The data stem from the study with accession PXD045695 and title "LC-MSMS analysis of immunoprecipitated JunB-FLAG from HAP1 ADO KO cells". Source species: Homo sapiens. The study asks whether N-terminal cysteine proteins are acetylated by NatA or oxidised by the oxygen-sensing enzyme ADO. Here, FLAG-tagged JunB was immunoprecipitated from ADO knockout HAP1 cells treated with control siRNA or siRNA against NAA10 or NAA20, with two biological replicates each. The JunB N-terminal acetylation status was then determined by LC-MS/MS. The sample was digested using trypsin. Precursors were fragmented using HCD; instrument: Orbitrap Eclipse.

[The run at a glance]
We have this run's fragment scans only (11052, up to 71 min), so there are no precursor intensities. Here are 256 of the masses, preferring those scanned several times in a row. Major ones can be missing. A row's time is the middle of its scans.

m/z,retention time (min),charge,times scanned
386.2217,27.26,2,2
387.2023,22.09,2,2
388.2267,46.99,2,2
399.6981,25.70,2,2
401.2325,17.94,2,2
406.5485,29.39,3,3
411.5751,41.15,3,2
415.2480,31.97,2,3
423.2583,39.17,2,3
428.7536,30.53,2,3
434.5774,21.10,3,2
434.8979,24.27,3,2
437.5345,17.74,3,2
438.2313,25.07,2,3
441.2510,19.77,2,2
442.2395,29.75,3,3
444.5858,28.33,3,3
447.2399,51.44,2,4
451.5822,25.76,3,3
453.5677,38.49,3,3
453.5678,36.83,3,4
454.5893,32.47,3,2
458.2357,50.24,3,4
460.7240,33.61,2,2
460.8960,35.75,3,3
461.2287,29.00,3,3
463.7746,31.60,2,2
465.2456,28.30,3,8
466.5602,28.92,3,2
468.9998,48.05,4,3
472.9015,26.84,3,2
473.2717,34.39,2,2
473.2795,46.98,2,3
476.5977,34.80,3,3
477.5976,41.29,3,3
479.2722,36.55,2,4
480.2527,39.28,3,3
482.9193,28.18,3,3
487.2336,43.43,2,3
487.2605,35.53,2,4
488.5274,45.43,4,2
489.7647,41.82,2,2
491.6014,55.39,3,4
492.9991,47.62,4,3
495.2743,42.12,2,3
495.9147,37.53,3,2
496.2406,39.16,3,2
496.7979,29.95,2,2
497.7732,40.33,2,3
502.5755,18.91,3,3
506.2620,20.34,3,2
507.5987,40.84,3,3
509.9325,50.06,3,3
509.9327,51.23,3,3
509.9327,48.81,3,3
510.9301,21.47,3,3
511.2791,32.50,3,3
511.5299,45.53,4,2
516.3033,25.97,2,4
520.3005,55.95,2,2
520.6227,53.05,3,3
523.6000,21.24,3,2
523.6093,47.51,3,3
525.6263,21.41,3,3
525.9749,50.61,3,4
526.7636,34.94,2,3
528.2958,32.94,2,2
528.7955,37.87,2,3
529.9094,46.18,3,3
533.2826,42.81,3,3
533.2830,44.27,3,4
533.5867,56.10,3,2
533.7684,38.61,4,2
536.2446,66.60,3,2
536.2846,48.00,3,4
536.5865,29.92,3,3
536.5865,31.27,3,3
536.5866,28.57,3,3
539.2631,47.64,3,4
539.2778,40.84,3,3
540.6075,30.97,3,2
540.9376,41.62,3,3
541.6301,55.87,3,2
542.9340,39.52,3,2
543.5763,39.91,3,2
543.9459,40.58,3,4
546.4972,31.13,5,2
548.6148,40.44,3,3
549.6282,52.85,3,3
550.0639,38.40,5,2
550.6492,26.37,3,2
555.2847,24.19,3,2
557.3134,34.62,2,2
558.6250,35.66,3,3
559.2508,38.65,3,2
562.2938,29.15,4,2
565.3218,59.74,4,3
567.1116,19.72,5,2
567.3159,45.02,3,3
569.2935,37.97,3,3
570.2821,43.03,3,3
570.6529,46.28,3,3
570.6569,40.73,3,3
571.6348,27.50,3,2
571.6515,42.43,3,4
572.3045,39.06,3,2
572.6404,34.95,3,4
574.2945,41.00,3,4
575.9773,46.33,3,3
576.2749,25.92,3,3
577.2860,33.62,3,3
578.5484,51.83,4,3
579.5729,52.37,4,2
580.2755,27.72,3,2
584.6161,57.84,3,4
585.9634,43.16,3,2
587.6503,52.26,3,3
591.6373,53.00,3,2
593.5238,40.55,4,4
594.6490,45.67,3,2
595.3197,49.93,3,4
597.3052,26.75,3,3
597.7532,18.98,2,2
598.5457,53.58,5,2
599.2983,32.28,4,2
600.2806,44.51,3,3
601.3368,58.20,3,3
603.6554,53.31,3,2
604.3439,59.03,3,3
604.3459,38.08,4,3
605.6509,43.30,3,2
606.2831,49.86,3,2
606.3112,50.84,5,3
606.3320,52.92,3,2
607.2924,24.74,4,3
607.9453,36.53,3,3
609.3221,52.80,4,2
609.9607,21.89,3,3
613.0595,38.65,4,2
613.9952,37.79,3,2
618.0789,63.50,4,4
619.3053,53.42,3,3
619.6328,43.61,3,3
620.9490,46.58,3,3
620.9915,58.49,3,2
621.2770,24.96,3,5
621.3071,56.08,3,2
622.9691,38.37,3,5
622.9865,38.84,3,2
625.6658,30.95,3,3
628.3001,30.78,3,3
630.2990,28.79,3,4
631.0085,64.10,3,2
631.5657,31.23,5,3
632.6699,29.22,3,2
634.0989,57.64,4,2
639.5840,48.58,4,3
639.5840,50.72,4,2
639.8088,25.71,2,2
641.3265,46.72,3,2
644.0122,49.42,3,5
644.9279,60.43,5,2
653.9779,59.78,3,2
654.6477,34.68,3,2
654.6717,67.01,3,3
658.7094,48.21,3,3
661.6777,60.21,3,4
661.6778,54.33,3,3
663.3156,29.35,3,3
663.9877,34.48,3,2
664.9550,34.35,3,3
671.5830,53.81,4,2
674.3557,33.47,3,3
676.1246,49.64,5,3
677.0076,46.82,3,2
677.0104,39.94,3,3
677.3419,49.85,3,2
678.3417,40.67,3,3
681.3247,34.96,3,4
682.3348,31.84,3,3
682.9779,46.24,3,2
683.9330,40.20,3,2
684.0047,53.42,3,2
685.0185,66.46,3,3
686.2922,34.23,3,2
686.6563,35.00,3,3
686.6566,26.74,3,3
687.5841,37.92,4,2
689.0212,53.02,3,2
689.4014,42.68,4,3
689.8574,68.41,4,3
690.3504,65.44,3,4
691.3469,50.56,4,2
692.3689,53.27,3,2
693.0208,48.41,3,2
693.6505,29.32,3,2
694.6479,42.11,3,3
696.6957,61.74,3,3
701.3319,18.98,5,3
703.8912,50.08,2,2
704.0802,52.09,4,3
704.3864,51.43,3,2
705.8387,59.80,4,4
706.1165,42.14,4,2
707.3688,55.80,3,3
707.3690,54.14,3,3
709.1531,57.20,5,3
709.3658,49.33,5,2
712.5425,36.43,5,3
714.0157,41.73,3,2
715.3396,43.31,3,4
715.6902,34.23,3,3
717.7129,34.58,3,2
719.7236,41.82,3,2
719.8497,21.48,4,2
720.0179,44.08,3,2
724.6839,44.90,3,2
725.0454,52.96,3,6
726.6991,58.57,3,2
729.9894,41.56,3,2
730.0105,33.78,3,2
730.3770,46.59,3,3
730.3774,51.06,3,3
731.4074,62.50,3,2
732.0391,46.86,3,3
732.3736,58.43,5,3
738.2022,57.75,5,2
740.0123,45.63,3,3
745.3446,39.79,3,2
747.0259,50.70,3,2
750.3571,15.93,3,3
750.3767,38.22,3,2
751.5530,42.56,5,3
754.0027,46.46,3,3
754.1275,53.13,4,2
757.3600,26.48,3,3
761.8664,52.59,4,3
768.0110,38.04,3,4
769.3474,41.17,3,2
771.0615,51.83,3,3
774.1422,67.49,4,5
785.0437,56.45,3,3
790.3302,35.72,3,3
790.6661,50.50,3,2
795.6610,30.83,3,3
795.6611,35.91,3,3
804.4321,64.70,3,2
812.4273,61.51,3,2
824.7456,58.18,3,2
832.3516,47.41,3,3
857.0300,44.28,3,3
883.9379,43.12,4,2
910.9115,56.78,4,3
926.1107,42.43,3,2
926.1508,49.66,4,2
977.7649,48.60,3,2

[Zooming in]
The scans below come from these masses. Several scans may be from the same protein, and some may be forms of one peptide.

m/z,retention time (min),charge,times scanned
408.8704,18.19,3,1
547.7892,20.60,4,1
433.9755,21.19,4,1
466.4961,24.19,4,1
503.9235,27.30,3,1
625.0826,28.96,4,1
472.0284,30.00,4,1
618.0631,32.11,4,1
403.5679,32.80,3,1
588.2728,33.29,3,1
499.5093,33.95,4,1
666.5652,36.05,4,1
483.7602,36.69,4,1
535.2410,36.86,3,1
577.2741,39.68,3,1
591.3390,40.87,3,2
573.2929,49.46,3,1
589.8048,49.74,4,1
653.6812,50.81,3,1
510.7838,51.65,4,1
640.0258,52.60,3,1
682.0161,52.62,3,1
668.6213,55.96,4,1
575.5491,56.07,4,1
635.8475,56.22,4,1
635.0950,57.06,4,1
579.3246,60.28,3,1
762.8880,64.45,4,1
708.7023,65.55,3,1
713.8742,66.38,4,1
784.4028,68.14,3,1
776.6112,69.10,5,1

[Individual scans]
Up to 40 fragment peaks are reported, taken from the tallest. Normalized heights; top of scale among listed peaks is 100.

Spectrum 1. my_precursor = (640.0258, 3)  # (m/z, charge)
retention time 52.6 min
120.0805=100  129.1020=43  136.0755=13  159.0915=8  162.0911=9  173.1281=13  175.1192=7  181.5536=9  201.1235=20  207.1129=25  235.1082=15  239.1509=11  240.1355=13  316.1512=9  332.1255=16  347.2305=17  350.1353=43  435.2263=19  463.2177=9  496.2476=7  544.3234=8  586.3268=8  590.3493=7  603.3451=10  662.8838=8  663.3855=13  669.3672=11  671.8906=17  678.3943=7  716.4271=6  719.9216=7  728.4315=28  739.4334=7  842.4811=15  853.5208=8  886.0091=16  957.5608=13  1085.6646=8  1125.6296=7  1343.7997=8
Rank 1: FSDIIEQKLQLQQKSL - secure
Identified fragments:
120.08,immonium F
350.14,b3
728.43,y12^2
207.11,a2
201.12,y2-18
435.23,a4
671.89,y11^2
347.23,y3
332.13,b3-18
886.01,y15^2
235.11,b2
842.48,y14^2
663.39,y11-17^2
957.56,y8
603.35,y5
463.22,b4
316.15,internal SDI
1085.66,y9
662.88,y11-18^2
586.33,y5-17
719.92,y12-17^2
716.43,y6

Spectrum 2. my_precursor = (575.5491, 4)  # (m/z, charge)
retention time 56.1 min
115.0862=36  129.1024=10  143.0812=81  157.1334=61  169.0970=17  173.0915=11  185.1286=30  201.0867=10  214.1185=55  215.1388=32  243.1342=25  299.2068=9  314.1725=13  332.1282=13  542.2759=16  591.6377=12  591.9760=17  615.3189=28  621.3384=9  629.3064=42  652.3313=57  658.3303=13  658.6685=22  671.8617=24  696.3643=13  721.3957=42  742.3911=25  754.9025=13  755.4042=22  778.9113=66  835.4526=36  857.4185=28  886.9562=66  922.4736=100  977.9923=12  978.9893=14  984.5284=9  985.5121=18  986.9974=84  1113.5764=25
Rank 1: AAALEACLDVTKQKDLSGFYR - secure
Identified fragments:
922.47,y16^2
987.00,y17^2
143.08,b2
778.91,y13^2
886.96,y15^2
157.13,internal AL-28
214.12,b3
629.31,y5
721.40,y12^2
115.09,a2
835.45,y14^2
215.14,internal LE-28
185.13,internal AL
615.32,y16^3
857.42,y7
243.13,internal LE
1113.58,y9
742.39,y6
671.86,y11^2
658.67,y17^3 M+1
985.51,y8
591.98,y15^3 M+1
542.28,y4
314.17,internal ALE
658.33,y17^3
332.13,internal CLD
977.99,y17-18^2
591.64,y15^3
173.09,internal EA-28
201.09,internal EA
621.34,y10^2

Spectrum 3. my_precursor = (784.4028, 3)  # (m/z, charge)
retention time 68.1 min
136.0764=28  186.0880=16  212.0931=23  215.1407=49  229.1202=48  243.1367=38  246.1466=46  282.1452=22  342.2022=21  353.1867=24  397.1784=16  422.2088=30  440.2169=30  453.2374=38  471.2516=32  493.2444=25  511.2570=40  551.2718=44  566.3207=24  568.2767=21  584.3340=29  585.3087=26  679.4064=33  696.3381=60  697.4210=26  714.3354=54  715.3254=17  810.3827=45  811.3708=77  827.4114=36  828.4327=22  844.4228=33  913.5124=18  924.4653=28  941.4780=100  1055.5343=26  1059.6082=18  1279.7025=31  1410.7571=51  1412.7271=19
Rank 1: ELLDLLYKAYGMPPSASAGQNL - probable
Identified fragments:
941.48,y10
1410.76,b12
215.14,a2
229.12,y2-17
246.15,y2
511.26,internal PPSASA
453.24,b4-18
243.14,b2
844.42,y9
679.41,b6-18
471.25,b4
1279.70,b11
440.22,internal PPSAS
584.33,b5
136.08,immonium Y
697.42,b6
566.32,b5-18
353.19,internal PPSA
282.15,internal PPS
1059.61,b9
186.09,internal GQ

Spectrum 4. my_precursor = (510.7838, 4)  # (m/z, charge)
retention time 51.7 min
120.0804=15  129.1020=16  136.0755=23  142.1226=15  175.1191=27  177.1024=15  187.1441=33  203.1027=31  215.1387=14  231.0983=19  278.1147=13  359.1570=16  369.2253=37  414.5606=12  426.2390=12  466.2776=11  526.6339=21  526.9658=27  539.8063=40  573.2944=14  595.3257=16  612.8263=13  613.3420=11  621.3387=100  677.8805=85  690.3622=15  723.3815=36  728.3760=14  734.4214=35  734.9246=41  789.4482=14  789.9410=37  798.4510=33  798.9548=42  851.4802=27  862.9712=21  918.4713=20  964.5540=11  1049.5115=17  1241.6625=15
Rank 1: LTTEQILYNIKQEYKR - secure
Identified fragments:
621.34,y9^2
677.88,y10^2
798.95,y12^2 M+1
734.92,y11^2 M+1
539.81,y8^2
789.94,y12-17^2
723.38,y5
734.42,y11^2
187.14,a2
798.45,y12^2
203.10,internal TT
851.48,y6
175.12,y1
136.08,immonium Y
862.97,y13^2
231.10,internal TE
359.16,internal TEQ
595.33,y4
1241.66,y9
215.14,b2
573.29,b5
789.45,y12-18^2
278.11,internal YN
612.83,y9-17^2
414.56,y9^3
426.24,y6^2
964.55,y7
466.28,y3

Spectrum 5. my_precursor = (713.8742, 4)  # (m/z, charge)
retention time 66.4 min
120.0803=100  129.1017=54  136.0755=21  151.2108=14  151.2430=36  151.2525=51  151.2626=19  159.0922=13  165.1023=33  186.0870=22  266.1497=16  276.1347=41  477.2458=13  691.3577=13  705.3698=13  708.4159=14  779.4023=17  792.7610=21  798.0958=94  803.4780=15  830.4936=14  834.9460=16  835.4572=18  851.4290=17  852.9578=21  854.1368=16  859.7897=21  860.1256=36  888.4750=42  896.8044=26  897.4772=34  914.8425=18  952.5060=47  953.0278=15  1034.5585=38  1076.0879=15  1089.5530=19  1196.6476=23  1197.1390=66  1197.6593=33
Rank 1: FQGQPDIYKAFLEILHTYQKEQR - probable
Identified fragments:
120.08,immonium F
798.10,y19^3
888.48,y14^2
276.13,b2
860.13,y21^3 M+1
1196.65,y19^2
136.08,immonium Y
852.96,y13^2
859.79,y21^3
1089.55,y8
851.43,y6

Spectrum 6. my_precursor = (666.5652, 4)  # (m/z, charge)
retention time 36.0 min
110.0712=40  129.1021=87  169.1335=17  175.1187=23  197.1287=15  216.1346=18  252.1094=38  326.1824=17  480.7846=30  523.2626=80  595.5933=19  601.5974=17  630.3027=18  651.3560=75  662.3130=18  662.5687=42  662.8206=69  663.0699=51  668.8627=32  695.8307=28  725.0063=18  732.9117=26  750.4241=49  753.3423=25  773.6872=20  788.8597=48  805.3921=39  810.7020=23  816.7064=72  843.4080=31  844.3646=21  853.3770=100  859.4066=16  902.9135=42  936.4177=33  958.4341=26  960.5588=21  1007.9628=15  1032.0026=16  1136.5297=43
Rank 1: SKEEQEKVEADMIQQREEWDR - probable
Identified fragments:
853.38,y13^2
816.71,y19^3
662.82,precursor-17^4 M+2
663.07,precursor-17^4 M+3
788.86,y12^2
902.91,y14^2
662.57,precursor-17^4 M+1
695.83,y10^2
958.43,y15-17^2
753.34,y11^2
175.12,y1
844.36,y13-18^2
773.69,y18^3
630.30,y9^2
662.31,precursor-17^4
216.13,b2
859.41,b7

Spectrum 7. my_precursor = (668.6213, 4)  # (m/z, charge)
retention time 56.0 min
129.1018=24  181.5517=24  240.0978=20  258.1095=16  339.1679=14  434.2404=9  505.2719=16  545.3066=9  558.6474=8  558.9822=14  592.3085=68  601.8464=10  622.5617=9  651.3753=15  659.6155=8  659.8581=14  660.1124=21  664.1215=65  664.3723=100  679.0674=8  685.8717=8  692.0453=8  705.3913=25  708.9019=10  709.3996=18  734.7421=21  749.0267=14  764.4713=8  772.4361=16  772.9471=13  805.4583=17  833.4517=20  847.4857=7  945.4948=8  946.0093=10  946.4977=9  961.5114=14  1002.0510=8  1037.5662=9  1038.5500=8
Rank 1: EQVLKALSEEKDVLKQQLSAATSR - secure
Identified fragments:
664.37,precursor-17^4
592.31,y6
664.12,precursor-18^4
705.39,y7
734.74,y20^3
833.45,y8
240.10,b2-18
805.46,y22^3
505.27,y5
772.44,y21^3
258.11,b2
651.38,y12^2
961.51,y9
558.98,y15^3 M+1
339.17,b3-18
772.95,y14^2
601.85,y11^2
708.90,y13^2
434.24,y4
1037.57,y19^2
545.31,y10^2
692.05,y19^3
1002.05,y18^2
558.65,y15^3
764.47,b7-18
685.87,b12^2
945.49,y17^2
847.49,b15-17^2

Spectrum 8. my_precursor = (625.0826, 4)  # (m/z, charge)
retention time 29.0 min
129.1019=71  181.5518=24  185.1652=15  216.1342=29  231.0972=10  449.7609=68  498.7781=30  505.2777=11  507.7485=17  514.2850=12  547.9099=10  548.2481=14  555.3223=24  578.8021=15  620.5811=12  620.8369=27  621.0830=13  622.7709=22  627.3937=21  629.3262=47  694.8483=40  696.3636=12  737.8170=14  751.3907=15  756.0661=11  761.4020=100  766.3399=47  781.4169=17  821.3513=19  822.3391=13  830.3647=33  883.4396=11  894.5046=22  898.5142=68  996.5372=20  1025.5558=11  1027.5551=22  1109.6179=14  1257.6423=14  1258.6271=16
Rank 1: SKSERPPTILMTEEPSSPKGAVR - probable
Identified fragments:
761.40,y21^3
898.51,y9
449.76,y9^2
629.33,y12^2
694.85,y13^2
498.78,b9^2
216.13,b2
620.84,b11^2
555.32,b10^2
1027.56,y10
627.39,y6
996.54,b9
751.39,y14^2
578.80,y11^2
1257.64,y12
1109.62,b10
514.29,y10^2
620.58,precursor-18^4
505.28,y10-18^2
883.44,b16-18^2
231.10,internal TE

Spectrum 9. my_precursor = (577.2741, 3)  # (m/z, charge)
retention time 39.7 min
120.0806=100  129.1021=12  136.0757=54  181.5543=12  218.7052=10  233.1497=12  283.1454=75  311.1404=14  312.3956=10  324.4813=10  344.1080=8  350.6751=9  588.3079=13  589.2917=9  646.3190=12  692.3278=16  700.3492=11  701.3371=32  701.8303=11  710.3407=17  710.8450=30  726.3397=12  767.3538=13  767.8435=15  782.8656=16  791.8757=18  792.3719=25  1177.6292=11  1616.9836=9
Rank 1: FYEDYQEKSGLHTL - probable
Identified fragments:
120.08,immonium F
283.15,a2
136.08,immonium Y
701.34,y12-18^2
792.37,y13^2 M+1
791.88,y13^2
710.34,y12^2
782.87,y13-18^2
311.14,b2
588.31,y10^2
233.15,y2
701.83,y12-17^2

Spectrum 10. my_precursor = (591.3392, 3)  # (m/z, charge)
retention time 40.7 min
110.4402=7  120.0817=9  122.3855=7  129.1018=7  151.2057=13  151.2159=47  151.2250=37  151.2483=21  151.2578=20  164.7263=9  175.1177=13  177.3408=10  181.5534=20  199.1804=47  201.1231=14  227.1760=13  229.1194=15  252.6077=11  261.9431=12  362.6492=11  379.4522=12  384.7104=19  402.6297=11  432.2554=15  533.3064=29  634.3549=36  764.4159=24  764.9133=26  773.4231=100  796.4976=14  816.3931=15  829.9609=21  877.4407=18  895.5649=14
Rank 1: IINSRVLVDQTTGLSR - secure
Identified fragments:
773.42,y14^2
199.18,a2
634.35,y6
533.31,y5
764.91,y14-17^2
764.42,y14-18^2
829.96,y15^2
877.44,y8
432.26,y4
201.12,internal LS
895.56,b8
796.50,b7
175.12,y1
227.18,b2

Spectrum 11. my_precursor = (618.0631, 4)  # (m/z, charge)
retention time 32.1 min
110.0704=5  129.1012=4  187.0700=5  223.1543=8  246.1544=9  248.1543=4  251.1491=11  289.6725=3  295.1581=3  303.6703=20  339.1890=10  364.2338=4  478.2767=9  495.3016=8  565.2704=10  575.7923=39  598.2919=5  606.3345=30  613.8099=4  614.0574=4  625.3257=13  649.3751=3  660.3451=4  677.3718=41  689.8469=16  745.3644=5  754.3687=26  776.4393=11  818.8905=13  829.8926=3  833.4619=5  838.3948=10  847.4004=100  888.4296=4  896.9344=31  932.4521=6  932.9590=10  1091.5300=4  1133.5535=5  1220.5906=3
Rank 1: HLLNQAVGEEEVPKC(+57.02)SFREAR - secure
Identified fragments:
847.40,y14^2
677.37,b6
575.79,y9^2
896.93,y15^2
606.33,b5
754.37,y12^2
303.67,b5^2
689.85,y11^2
625.33,y10^2
818.89,y13^2
251.15,b2
776.44,b7
339.19,b6^2
565.27,y14^3
932.96,y16^2 M+1
838.39,y14-18^2
246.15,y2
478.28,b4
223.15,a2
932.45,y16^2
187.07,internal GE
110.07,immonium H
833.46,b8
745.36,y12-18^2
598.29,y15^3
1133.55,y9-17
888.43,y15-17^2
364.23,b3
614.06,precursor-17^4 M+1
613.81,precursor-17^4
1220.59,b11
649.38,a6
295.16,b5-17^2

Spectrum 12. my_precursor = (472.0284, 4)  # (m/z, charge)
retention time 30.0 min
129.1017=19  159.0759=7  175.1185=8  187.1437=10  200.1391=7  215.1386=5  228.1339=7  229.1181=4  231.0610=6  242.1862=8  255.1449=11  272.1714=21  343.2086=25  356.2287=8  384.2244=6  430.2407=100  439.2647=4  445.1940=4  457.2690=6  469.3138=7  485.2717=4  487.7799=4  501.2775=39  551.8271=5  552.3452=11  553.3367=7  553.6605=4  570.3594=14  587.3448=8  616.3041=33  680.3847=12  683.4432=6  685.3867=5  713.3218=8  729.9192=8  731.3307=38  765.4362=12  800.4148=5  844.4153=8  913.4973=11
Rank 1: LNKAVWAKGIRNVPYR - probable or LNKAVWAKGIRNVYPR - outside chance
Identified fragments (best match):
680.38,y11^2
765.44,y13^2
729.92,y12^2
587.34,y10^2
175.12,y1
356.23,b3
200.14,a2
228.13,b2
551.83,y9^2
487.78,y8^2
Further peaks fit a co-eluting peptide: LKNITLDDASAPR [z=3] - b2 242.19, y2 272.17, y3 343.21, y4 430.24, b4 469.31, y5 501.28, b5 570.36, y6 616.30, b6 683.44, y7 731.33, y8 844.42, b8 913.50

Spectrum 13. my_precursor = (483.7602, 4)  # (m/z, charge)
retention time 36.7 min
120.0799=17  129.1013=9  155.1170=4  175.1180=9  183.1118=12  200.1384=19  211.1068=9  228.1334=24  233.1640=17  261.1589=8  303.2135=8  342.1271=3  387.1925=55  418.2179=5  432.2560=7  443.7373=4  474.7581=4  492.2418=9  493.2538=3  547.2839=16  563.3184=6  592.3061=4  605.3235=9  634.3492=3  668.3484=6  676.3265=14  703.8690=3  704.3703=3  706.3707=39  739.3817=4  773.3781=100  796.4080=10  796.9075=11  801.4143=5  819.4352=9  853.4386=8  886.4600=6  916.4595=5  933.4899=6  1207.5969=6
Rank 1: LNINAAKSSFLPEDEKR - secure
Identified fragments:
773.38,y6
387.19,y6^2
228.13,b2
200.14,a2
120.08,immonium F
233.16,internal FL-28
547.28,y4
676.33,y5
796.91,y14^2 M+1
796.41,y14^2
211.11,b2-17
175.12,y1
303.21,y2
261.16,internal FL
432.26,y3
886.46,y7
668.35,y11^2
1207.60,y10
739.38,y13^2
443.74,y7^2
493.25,y13^3
342.13,internal PED
704.37,y12^2 M+1
703.87,y12^2

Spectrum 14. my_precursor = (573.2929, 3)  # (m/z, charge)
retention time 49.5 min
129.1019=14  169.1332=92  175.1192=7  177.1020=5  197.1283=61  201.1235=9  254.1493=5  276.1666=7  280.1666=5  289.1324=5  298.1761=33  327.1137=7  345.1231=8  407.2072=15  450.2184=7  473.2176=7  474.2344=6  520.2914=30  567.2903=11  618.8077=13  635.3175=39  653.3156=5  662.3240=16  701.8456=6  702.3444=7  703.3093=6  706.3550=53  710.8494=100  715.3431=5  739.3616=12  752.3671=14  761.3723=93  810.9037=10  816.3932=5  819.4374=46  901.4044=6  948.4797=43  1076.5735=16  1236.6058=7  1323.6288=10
Rank 1: PVTPSC(+57.02)KELADLMTR - secure
Identified fragments:
710.85,y12^2
761.37,y13^2
169.13,a2
197.13,b2
706.36,y6
819.44,y7
948.48,y8
635.32,y5
298.18,b3
520.29,y4
1076.57,y9
662.32,y11^2
407.21,y3
618.81,y10^2
567.29,precursor-18^3
810.90,y14^2
1323.63,y11
201.12,internal VT
345.12,internal PSC(+57.02)
276.17,y2
473.22,internal PSC(+57.02)K
1236.61,y10
450.22,b8^2
702.34,y12-18^2 M+1
327.11,internal PSC(+57.02)-18
175.12,y1
474.23,y12^3
701.85,y12-18^2
289.13,internal C(+57.02)K
653.32,y11-18^2
280.17,b3-18
715.34,internal PSC(+57.02)KEL

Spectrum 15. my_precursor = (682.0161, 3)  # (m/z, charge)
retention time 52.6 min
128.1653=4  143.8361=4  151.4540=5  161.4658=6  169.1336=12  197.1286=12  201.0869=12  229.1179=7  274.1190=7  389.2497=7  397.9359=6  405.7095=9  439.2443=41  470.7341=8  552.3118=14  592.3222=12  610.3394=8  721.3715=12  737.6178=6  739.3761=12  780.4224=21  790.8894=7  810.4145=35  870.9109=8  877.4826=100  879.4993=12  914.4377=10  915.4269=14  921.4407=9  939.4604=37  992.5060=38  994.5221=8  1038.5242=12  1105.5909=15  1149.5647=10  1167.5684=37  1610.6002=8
Rank 1: EPRGAVEAELDPVEYTLR - secure
Identified fragments:
877.48,y7
439.24,y7^2
992.51,y8
939.46,b9
1167.57,b11
810.41,b8
780.42,y6
1105.59,y9
552.31,y4
197.13,internal PV
169.13,internal PV-28
739.38,b7
201.09,internal EA
721.37,b7-18
592.32,b6-18
1149.56,b11-18
921.44,b9-18
405.71,b8^2
610.34,b6
389.25,y3
229.12,internal VE

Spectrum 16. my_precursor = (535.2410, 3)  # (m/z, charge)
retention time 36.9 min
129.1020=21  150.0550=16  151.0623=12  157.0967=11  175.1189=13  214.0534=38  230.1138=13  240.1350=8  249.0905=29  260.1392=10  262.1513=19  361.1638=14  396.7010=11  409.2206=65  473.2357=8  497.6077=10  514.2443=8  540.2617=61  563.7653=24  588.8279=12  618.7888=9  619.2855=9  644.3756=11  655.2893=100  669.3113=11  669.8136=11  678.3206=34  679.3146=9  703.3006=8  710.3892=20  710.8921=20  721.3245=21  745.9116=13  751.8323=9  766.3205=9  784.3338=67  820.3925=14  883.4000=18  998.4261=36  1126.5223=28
Rank 1: TM(+15.99)TQKDVEDMFSR - secure
Identified fragments:
655.29,y5
784.33,y6
409.22,y3
540.26,y4
998.43,y8
678.32,y11^2
249.09,b2
1126.52,y9
563.77,y9^2
721.32,b6
262.15,y2
883.40,y7
361.16,b6^2
820.39,b7
175.12,y1
230.11,internal TQ
669.81,y11-18^2 M+1
669.31,y11-18^2
619.29,y10-17^2
751.83,y12^2
766.32,y6-18
618.79,y10-18^2
473.24,internal TQKD

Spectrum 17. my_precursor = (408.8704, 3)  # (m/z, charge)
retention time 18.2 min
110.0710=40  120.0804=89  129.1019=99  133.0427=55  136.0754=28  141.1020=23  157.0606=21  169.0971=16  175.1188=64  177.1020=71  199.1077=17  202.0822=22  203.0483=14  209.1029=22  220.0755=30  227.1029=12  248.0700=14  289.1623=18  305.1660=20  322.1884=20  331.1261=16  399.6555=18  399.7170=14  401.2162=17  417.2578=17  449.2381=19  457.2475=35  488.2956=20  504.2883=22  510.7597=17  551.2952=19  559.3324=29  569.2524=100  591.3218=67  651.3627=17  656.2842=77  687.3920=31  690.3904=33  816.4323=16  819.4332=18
Rank 1: GFSNEVSSKNR - secure
Identified fragments:
120.08,immonium F
177.10,a2
591.32,y5
175.12,y1
690.39,y6
504.29,y4
819.43,y7
289.16,y2
417.26,y3
401.22,y7-18^2
510.76,y9^2
331.13,internal SNE

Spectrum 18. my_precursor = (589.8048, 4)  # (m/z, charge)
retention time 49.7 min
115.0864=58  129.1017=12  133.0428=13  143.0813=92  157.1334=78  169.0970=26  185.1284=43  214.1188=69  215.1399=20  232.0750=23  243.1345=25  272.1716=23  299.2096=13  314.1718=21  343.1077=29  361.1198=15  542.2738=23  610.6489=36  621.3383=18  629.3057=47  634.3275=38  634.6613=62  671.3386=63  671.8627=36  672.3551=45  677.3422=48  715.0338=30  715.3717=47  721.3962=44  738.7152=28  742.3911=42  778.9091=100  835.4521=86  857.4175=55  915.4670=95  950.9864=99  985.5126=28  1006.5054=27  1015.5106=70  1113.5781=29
Against scan 2, this peptide measures about 57.02 Da heavier. Shared peaks include scan 2's y7, y8, y9, y10^2, y11^2, y12^2, y13^2 and y14^2. Shifted by that mass, divided by the ion's charge: that scan's y15^2 to 915.47, y15^3 to 610.65, y16^2 to 950.99, y16^3 to 634.33, y17^2 to 1015.51.
Rank 1: AAALEAC(+57.02)LDVTKQKDLSGFYR - secure
Identified fragments:
778.91,y13^2
950.99,y16^2
915.47,y15^2
143.08,b2
835.45,y14^2
157.13,internal AL-28
1015.51,y17^2
214.12,b3
634.66,y16^3 M+1
115.09,a2
857.42,y7
677.34,y17^3
715.37,y18^3 M+1
629.31,y5
721.40,y12^2
185.13,internal AL
742.39,y6
634.33,y16^3
610.65,y15^3
671.86,y11^2
715.03,y18^3
1113.58,y9
343.11,internal EAC(+57.02)-18
738.72,y19^3
985.51,y8
1006.51,y17-18^2
243.13,internal LE
542.27,y4
232.08,internal AC(+57.02)
314.17,internal ALE
215.14,internal LE-28
621.34,y10^2
361.12,internal EAC(+57.02)
133.04,immonium C(cam)

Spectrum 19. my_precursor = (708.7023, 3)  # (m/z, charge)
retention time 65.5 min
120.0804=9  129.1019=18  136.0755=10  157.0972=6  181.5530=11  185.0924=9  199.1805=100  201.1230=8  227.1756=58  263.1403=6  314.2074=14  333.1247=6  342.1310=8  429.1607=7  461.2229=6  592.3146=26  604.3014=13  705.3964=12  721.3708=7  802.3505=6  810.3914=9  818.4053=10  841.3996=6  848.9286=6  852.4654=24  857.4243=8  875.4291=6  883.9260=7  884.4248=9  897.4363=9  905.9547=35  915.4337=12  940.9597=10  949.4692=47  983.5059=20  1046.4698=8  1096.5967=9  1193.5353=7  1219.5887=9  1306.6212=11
Rank 1: LLSPEDMNKLMFLKSNML - secure
Identified fragments:
199.18,a2
227.18,b2
949.47,y16^2
905.95,y15^2
592.31,y5
852.47,y7
983.51,y8
314.21,b3
604.30,y15^3
705.40,y6
940.96,y16-17^2
120.08,immonium F
897.44,y15-17^2
1096.60,y9
185.09,internal SP
342.13,internal PED
857.42,y14^2
201.12,internal LS
429.16,internal SPED
263.14,y2
333.12,internal SNM
157.10,internal SP-28

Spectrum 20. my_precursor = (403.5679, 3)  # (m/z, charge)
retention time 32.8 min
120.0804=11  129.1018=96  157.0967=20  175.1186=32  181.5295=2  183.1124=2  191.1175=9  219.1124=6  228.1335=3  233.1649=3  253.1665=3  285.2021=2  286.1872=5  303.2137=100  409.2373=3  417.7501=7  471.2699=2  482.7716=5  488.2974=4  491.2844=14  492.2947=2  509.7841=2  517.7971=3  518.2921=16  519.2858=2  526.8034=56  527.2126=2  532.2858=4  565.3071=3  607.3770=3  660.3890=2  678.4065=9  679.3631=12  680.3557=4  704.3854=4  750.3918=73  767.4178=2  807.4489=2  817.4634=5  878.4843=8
Rank 1: GVAFIRFDKR - secure
Identified fragments:
303.21,y2
129.10,a2
526.80,y8^2
175.12,y1
157.10,b2
518.29,y8-17^2
491.28,y7^2
120.08,immonium F
191.12,internal AF-28
417.75,y6^2
219.11,internal AF
817.46,y6-17
286.19,y2-17
482.77,y7-17^2
704.39,y5-17
488.30,internal AFIR
532.29,internal IRFD
409.24,y6-17^2
228.13,b3
517.80,b9^2
565.31,y4
285.20,y2-18

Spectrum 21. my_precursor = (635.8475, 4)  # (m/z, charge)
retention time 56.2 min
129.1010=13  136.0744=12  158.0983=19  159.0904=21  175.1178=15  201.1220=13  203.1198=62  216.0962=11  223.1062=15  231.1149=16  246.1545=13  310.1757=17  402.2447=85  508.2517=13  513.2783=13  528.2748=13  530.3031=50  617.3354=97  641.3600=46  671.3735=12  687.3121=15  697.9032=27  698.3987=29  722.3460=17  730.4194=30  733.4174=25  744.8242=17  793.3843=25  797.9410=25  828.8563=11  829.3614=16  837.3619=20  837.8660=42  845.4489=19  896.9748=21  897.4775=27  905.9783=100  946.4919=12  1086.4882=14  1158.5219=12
Rank 1: ERELLGKVQLDLAETDLSQGVAR - secure
Identified fragments:
905.98,b16^2
617.34,y6
402.24,y4
530.30,y5
641.36,b5
730.42,y7
698.40,b12^2 M+1
897.48,b16-18^2 M+1
697.90,b12^2
797.94,b14^2
733.42,b13^2
896.97,b16-18^2
845.45,y8
175.12,y1
201.12,internal LS
246.15,y2
528.27,b4
513.28,y5-17
946.49,y9
216.10,internal SQ

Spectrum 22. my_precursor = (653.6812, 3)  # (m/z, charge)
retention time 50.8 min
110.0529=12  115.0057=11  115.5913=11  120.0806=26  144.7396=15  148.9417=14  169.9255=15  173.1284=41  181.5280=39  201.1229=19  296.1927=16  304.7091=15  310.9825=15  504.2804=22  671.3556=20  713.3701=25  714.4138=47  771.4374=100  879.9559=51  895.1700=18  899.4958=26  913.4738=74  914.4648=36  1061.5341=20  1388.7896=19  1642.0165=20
Rank 1: SLAERNLEFQGPLEISR - probable
Identified fragments:
771.44,y7
913.47,b8
879.96,y15^2
714.41,y6
173.13,a2
120.08,immonium F
899.50,y8
504.28,y4
671.36,b6
201.12,b2

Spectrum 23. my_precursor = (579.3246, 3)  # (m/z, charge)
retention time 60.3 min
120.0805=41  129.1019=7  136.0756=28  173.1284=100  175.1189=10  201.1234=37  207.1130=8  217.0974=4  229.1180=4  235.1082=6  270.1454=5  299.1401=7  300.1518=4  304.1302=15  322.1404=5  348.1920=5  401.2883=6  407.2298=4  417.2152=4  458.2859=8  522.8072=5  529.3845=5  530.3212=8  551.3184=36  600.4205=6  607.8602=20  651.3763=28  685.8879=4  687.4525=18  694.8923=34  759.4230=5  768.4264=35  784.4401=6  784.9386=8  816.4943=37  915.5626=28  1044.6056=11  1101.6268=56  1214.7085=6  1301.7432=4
Rank 1: SLFSSIGEVESAKLIR - secure
Identified fragments:
173.13,a2
1101.63,y10
120.08,immonium F
201.12,b2
816.49,y7
551.32,y10^2
768.43,y14^2
694.89,y13^2
915.56,y8
651.38,y12^2
607.86,y11^2
687.45,y6
304.13,internal FSS-18
1044.61,y9
175.12,y1
207.11,internal FS-28
458.29,y8^2
235.11,internal FS
1214.71,y11
401.29,y3
600.42,y5
348.19,b3
759.42,y14-18^2
322.14,internal FSS
529.38,y4
522.81,y9^2
685.89,y13-18^2
1301.74,y12
417.22,b4-18
217.10,internal FS-18
229.12,internal EV

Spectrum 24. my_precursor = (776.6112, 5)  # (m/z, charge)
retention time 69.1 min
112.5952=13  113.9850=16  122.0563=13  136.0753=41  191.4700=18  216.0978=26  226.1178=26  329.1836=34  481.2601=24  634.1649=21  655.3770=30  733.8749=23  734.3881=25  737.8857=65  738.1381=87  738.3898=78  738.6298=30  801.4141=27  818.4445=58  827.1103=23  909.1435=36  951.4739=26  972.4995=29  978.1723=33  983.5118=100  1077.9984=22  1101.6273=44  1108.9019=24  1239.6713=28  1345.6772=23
Rank 1: TNLIVNYLPQNMTQDELRSLFSSIGEVESAKLIR - uncertain
Identified fragments:
983.51,y26^3
818.44,b7
1101.63,y10
136.08,immonium Y
329.18,b3
655.38,b6
1239.67,y22^2
801.41,b7-17
216.10,b2

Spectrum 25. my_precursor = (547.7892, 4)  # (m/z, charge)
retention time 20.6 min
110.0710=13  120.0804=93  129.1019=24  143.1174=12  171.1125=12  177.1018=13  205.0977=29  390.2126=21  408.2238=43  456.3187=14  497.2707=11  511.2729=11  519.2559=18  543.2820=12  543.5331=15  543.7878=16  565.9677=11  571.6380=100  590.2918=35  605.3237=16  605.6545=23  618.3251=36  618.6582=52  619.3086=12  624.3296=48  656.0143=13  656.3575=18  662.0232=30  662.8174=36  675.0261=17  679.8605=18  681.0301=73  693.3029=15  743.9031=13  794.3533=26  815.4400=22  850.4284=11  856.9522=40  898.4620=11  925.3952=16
Rank 1: FGLGTPEKNTKAEPKAEAGSR - secure
Identified fragments:
571.64,y16^3
120.08,immonium F
681.03,y20^3
624.33,y18^3
408.22,y8^2
856.95,y16^2
590.29,y6
662.02,y19^3
205.10,b2
605.65,y17^3 M+1
815.44,y8
390.21,y4
519.26,y5
679.86,y13^2
605.32,y17^3
543.79,precursor-17^4 M+1
543.53,precursor-17^4
177.10,a2
743.90,y14^2
171.11,internal GL
143.12,internal GL-28
497.27,internal PKAEA

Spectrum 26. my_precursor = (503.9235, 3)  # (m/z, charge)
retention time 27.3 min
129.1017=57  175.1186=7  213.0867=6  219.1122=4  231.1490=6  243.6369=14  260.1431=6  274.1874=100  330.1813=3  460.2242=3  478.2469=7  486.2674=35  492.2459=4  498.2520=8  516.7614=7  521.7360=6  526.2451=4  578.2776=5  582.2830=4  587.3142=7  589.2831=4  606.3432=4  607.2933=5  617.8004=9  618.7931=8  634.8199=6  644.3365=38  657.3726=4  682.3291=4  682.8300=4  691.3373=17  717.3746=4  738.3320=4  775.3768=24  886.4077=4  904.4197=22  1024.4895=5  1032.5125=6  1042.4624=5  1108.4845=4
Rank 1: KFAMKEMGTPDVR - secure
Identified fragments:
274.19,y2
644.34,y6
486.27,y4
775.38,y7
904.42,y8
691.34,y12^2
243.64,y4^2
617.80,y11^2
618.79,b11^2
498.25,precursor-17^3
175.12,y1
587.31,y5
516.76,y9^2
478.25,b4
1032.51,y9
213.09,internal PD
260.14,internal MK
1024.49,b9
219.11,internal FA
682.83,y12-18^2 M+1
886.41,y8-18
582.28,y10^2
682.33,y12-18^2
717.37,b6-18
606.34,b5
460.22,internal AMKE
330.18,b3-17

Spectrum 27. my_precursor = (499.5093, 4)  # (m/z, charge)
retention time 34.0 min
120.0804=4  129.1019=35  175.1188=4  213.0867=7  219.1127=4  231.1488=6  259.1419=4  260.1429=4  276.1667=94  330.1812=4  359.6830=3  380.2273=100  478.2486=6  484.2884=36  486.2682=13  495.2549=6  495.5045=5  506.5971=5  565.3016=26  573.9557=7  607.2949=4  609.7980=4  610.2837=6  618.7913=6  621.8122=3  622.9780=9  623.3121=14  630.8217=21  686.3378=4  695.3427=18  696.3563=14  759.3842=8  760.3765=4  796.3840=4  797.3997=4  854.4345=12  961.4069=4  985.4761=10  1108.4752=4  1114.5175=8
Relative to scan 26, this peptide measures about 485.26 Da heavier. Recurring here: that scan's b4, b11^2 and y1. Shifted by that mass, divided by the ion's charge: that scan's y4^2 to 486.27 (y8^2 here), y9^2 to 759.38 (y13^2 here).
Rank 1: KFAMKEMGTPDVRIDTR - secure
Identified fragments:
380.23,y6^2
484.29,internal DVRI
565.30,y10^2
630.82,y11^2
695.34,y12^2
623.31,y16^3 M+1
486.27,y8^2
622.98,y16^3
759.38,y13^2
573.96,b15^3
213.09,internal PD
610.28,b11-17^2
495.25,precursor-17^4
478.25,b4
618.79,b11^2
506.60,y13^3
495.50,precursor-17^4 M+1
219.11,internal FA
260.14,internal MK
120.08,immonium F
330.18,b3-17
175.12,y1
686.34,y12-18^2
259.14,b2-17
359.68,b6-17^2
621.81,y11-18^2

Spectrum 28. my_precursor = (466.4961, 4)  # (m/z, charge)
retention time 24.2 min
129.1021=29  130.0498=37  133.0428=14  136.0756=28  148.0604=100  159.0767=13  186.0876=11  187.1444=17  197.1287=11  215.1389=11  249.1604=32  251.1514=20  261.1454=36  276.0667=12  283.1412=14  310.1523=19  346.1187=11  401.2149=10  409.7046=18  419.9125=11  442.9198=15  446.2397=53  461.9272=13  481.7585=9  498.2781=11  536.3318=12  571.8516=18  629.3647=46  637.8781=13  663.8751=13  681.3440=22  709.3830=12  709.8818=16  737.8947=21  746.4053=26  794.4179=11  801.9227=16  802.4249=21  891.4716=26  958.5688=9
Rank 1: NGKTSKKITIADC(+57.02)GQLE - secure
Identified fragments:
148.06,y1
629.36,b12^2
130.05,y1-18
261.15,y2
802.42,b15^2 M+1
737.89,b14^2
571.85,b11^2
187.14,internal IT-28
801.92,b15^2
709.88,b13^2 M+1
133.04,immonium C(cam)
283.14,b3-17
536.33,b10^2
276.07,internal DC(+57.02)
709.38,b13^2
346.12,internal C(+57.02)GQ
419.91,b12^3
197.13,internal IT-18
215.14,internal IT
186.09,internal GQ
401.21,b4
958.57,b9

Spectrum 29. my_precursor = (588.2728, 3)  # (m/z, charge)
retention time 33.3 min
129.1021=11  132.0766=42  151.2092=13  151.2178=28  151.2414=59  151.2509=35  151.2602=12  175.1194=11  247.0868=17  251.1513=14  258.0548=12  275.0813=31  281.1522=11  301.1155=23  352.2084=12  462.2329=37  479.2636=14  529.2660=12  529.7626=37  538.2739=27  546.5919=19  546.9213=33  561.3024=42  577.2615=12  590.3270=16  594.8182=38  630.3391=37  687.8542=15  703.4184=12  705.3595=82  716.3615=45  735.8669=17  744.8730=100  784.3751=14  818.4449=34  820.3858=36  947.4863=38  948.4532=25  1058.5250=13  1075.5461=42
Rank 1: NC(+57.02)GGDAIQEDLKSAER - secure
Identified fragments:
744.87,y14^2
716.36,y13^2
1075.55,y9
594.82,y10^2
947.49,y8
630.34,y11^2
529.76,y9-17^2
462.23,y4
818.44,y7
275.08,b2
538.27,y9^2
301.12,internal GGDA
735.87,y14-18^2
247.09,a2
590.33,y5
687.85,y12^2
1058.53,y9-17
703.42,y6
352.21,y6^2
258.05,b2-17
529.27,y9-18^2
175.12,y1

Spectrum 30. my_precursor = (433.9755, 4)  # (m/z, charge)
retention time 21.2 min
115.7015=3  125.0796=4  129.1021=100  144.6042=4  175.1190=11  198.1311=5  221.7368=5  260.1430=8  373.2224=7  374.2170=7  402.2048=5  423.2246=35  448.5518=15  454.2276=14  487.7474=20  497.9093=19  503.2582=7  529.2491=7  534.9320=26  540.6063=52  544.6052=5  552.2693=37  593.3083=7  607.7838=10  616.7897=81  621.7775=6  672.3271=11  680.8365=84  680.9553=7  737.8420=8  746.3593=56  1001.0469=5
Rank 1: LKMKEEEWREAQR - secure
Identified fragments:
680.84,y10^2
616.79,y9^2
746.36,y11^2
540.61,y12^3
552.27,y8^2
423.22,y6^2
487.75,y7^2
497.91,y11^3
454.23,y10^3
175.12,y1
672.33,y10-17^2
607.78,y9-18^2
260.14,internal KM
737.84,y11-17^2
503.26,y4
374.22,y3

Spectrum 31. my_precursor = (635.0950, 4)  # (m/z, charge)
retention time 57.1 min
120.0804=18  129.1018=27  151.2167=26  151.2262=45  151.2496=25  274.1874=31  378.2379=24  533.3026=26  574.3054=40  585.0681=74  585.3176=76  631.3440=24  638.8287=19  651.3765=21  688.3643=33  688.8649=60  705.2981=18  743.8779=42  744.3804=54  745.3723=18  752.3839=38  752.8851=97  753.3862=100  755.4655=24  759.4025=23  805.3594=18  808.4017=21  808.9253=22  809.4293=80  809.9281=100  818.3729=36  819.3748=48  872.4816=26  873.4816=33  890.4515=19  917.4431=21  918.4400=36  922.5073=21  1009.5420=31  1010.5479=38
Rank 1: TVHAGEVGSAEVVKEAVDILKTER - uncertain
Identified fragments:
585.32,y22^4 M+1
585.07,y22^4
533.30,y4
922.51,y17^2
651.38,y11^2
Further peaks fit a co-eluting peptide: LPGFSDSNVIEVEHHLQVEEVR [z=4] - y2 274.19, y5 631.34, y6 759.40, b8 818.37, y7 872.48, y8 1009.54

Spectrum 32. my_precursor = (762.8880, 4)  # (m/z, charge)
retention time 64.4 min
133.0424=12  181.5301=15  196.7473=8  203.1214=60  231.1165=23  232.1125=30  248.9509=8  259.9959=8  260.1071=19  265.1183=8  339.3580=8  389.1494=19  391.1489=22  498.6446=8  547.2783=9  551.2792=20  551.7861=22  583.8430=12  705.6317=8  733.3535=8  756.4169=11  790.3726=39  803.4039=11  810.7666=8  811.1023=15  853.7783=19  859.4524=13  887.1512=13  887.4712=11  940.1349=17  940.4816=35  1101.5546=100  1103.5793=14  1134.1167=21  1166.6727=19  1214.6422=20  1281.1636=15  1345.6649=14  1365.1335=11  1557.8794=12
Rank 1: MVC(+57.02)VEYPGVVRDVAKMLPTLGGEEGVSR - probable
Identified fragments:
1101.55,y11
203.12,a2
790.37,y8
232.11,internal VC(+57.02)-28
231.12,b2
551.79,y11^2 M+1
391.15,b3
1134.12,y22^2
551.28,y11^2
1214.64,y12
389.15,internal C(+57.02)VE
853.78,y24^3
260.11,internal VC(+57.02)
940.13,y26^3
811.10,y23^3 M+1
1345.66,y13
133.04,immonium C(cam)
756.42,y22^3
547.28,y5
733.35,y7
810.77,y23^3

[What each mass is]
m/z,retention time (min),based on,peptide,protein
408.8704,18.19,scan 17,GFSNEVSSKNR,NSRP1
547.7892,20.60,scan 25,FGLGTPEKNTKAEPKAEAGSR,CARMIL1
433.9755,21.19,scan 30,LKMKEEEWREAQR,SIN3A
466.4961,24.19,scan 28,NGKTSKKITIADC(+57.02)GQLE,PPIA
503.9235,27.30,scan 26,KFAMKEMGTPDVR,RPL31
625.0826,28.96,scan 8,SKSERPPTILMTEEPSSPKGAVR,CARMIL1
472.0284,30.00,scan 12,LNKAVWAKGIRNVPYR,RPL31
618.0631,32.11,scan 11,HLLNQAVGEEEVPKC(+57.02)SFREAR,NSRP1
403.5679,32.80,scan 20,GVAFIRFDKR,ELAVL1
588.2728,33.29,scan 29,NC(+57.02)GGDAIQEDLKSAER,CARMIL1
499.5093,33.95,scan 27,KFAMKEMGTPDVRIDTR,RPL31
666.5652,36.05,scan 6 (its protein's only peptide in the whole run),SKEEQEKVEADMIQQREEWDR,MRPS5 (rests on one peptide)
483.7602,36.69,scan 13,LNINAAKSSFLPEDEKR,ADA
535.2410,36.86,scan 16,TM(+15.99)TQKDVEDMFSR,ELAVL1
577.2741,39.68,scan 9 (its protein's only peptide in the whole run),FYEDYQEKSGLHTL,AFG2A (rests on one peptide)
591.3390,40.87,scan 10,IINSRVLVDQTTGLSR,ELAVL1
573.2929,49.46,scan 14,PVTPSC(+57.02)KELADLMTR,JAK1
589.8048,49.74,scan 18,AAALEAC(+57.02)LDVTKQKDLSGFYR,NSRP1
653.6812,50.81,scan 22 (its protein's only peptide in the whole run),SLAERNLEFQGPLEISR,VPS37C (rests on one peptide)
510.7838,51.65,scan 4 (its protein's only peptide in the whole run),LTTEQILYNIKQEYKR,AKIRIN2 (rests on one peptide)
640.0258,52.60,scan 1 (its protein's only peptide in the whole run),FSDIIEQKLQLQQKSL,FAM200C (rests on one peptide)
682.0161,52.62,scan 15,EPRGAVEAELDPVEYTLR,POP7
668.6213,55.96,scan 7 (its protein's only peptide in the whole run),EQVLKALSEEKDVLKQQLSAATSR,CEP55 (rests on one peptide)
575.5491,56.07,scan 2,AAALEACLDVTKQKDLSGFYR,NSRP1
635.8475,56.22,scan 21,ERELLGKVQLDLAETDLSQGVAR,ESYT1
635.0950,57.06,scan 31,TVHAGEVGSAEVVKEAVDILKTER (uncertain),"ADA, if the peptide is right"
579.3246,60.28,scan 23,SLFSSIGEVESAKLIR,ELAVL1
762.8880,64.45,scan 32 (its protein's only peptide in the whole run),MVC(+57.02)VEYPGVVRDVAKMLPTLGGEEGVSR,GTF3C5 (rests on one peptide)
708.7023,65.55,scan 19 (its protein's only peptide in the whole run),LLSPEDMNKLMFLKSNML,ZNF618 (rests on one peptide)
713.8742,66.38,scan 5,FQGQPDIYKAFLEILHTYQKEQR,SIN3A
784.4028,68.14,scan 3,ELLDLLYKAYGMPPSASAGQNL,ADA
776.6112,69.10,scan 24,TNLIVNYLPQNMTQDELRSLFSSIGEVESAKLIR (uncertain),"ELAVL1, if the peptide is right"

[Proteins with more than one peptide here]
- Scans 2, 11, 17 and 18: 3 peptides of Nuclear speckle splicing regulatory protein 1 (NSRP1, Q9H0G5). These scans cover residues 165-206 and 216-226 of its 558 residues.
- Scans 3 and 13: 2 peptides of Adenosine deaminase (ADA, P00813). These scans cover residues 325-363 of its 363 residues. Scan 31 may belong here too.
- Scans 5 and 30: 2 peptides of Paired amphipathic helix protein Sin3a (SIN3A, Q96ST3). These scans cover residues 318-340 and 699-711 of its 1273 residues.
- Scans 8, 25 and 29: 3 peptides of F-actin-uncapping protein LRRC16A (CARMIL1, Q5VZK9). These scans cover residues 707-722, 1078-1100 and 1224-1244 of its 1371 residues.
- Scans 10, 16, 20 and 23: 4 peptides of ELAV-like protein 1 (ELAVL1, Q15717). These scans cover residues 38-53, 116-128 and 132-157 of its 326 residues. Scan 24 may belong here too.
- Scans 12, 26 and 27: 3 peptides of Large ribosomal subunit protein eL31 (RPL31, P62899). These scans cover residues 51-83 of its 125 residues.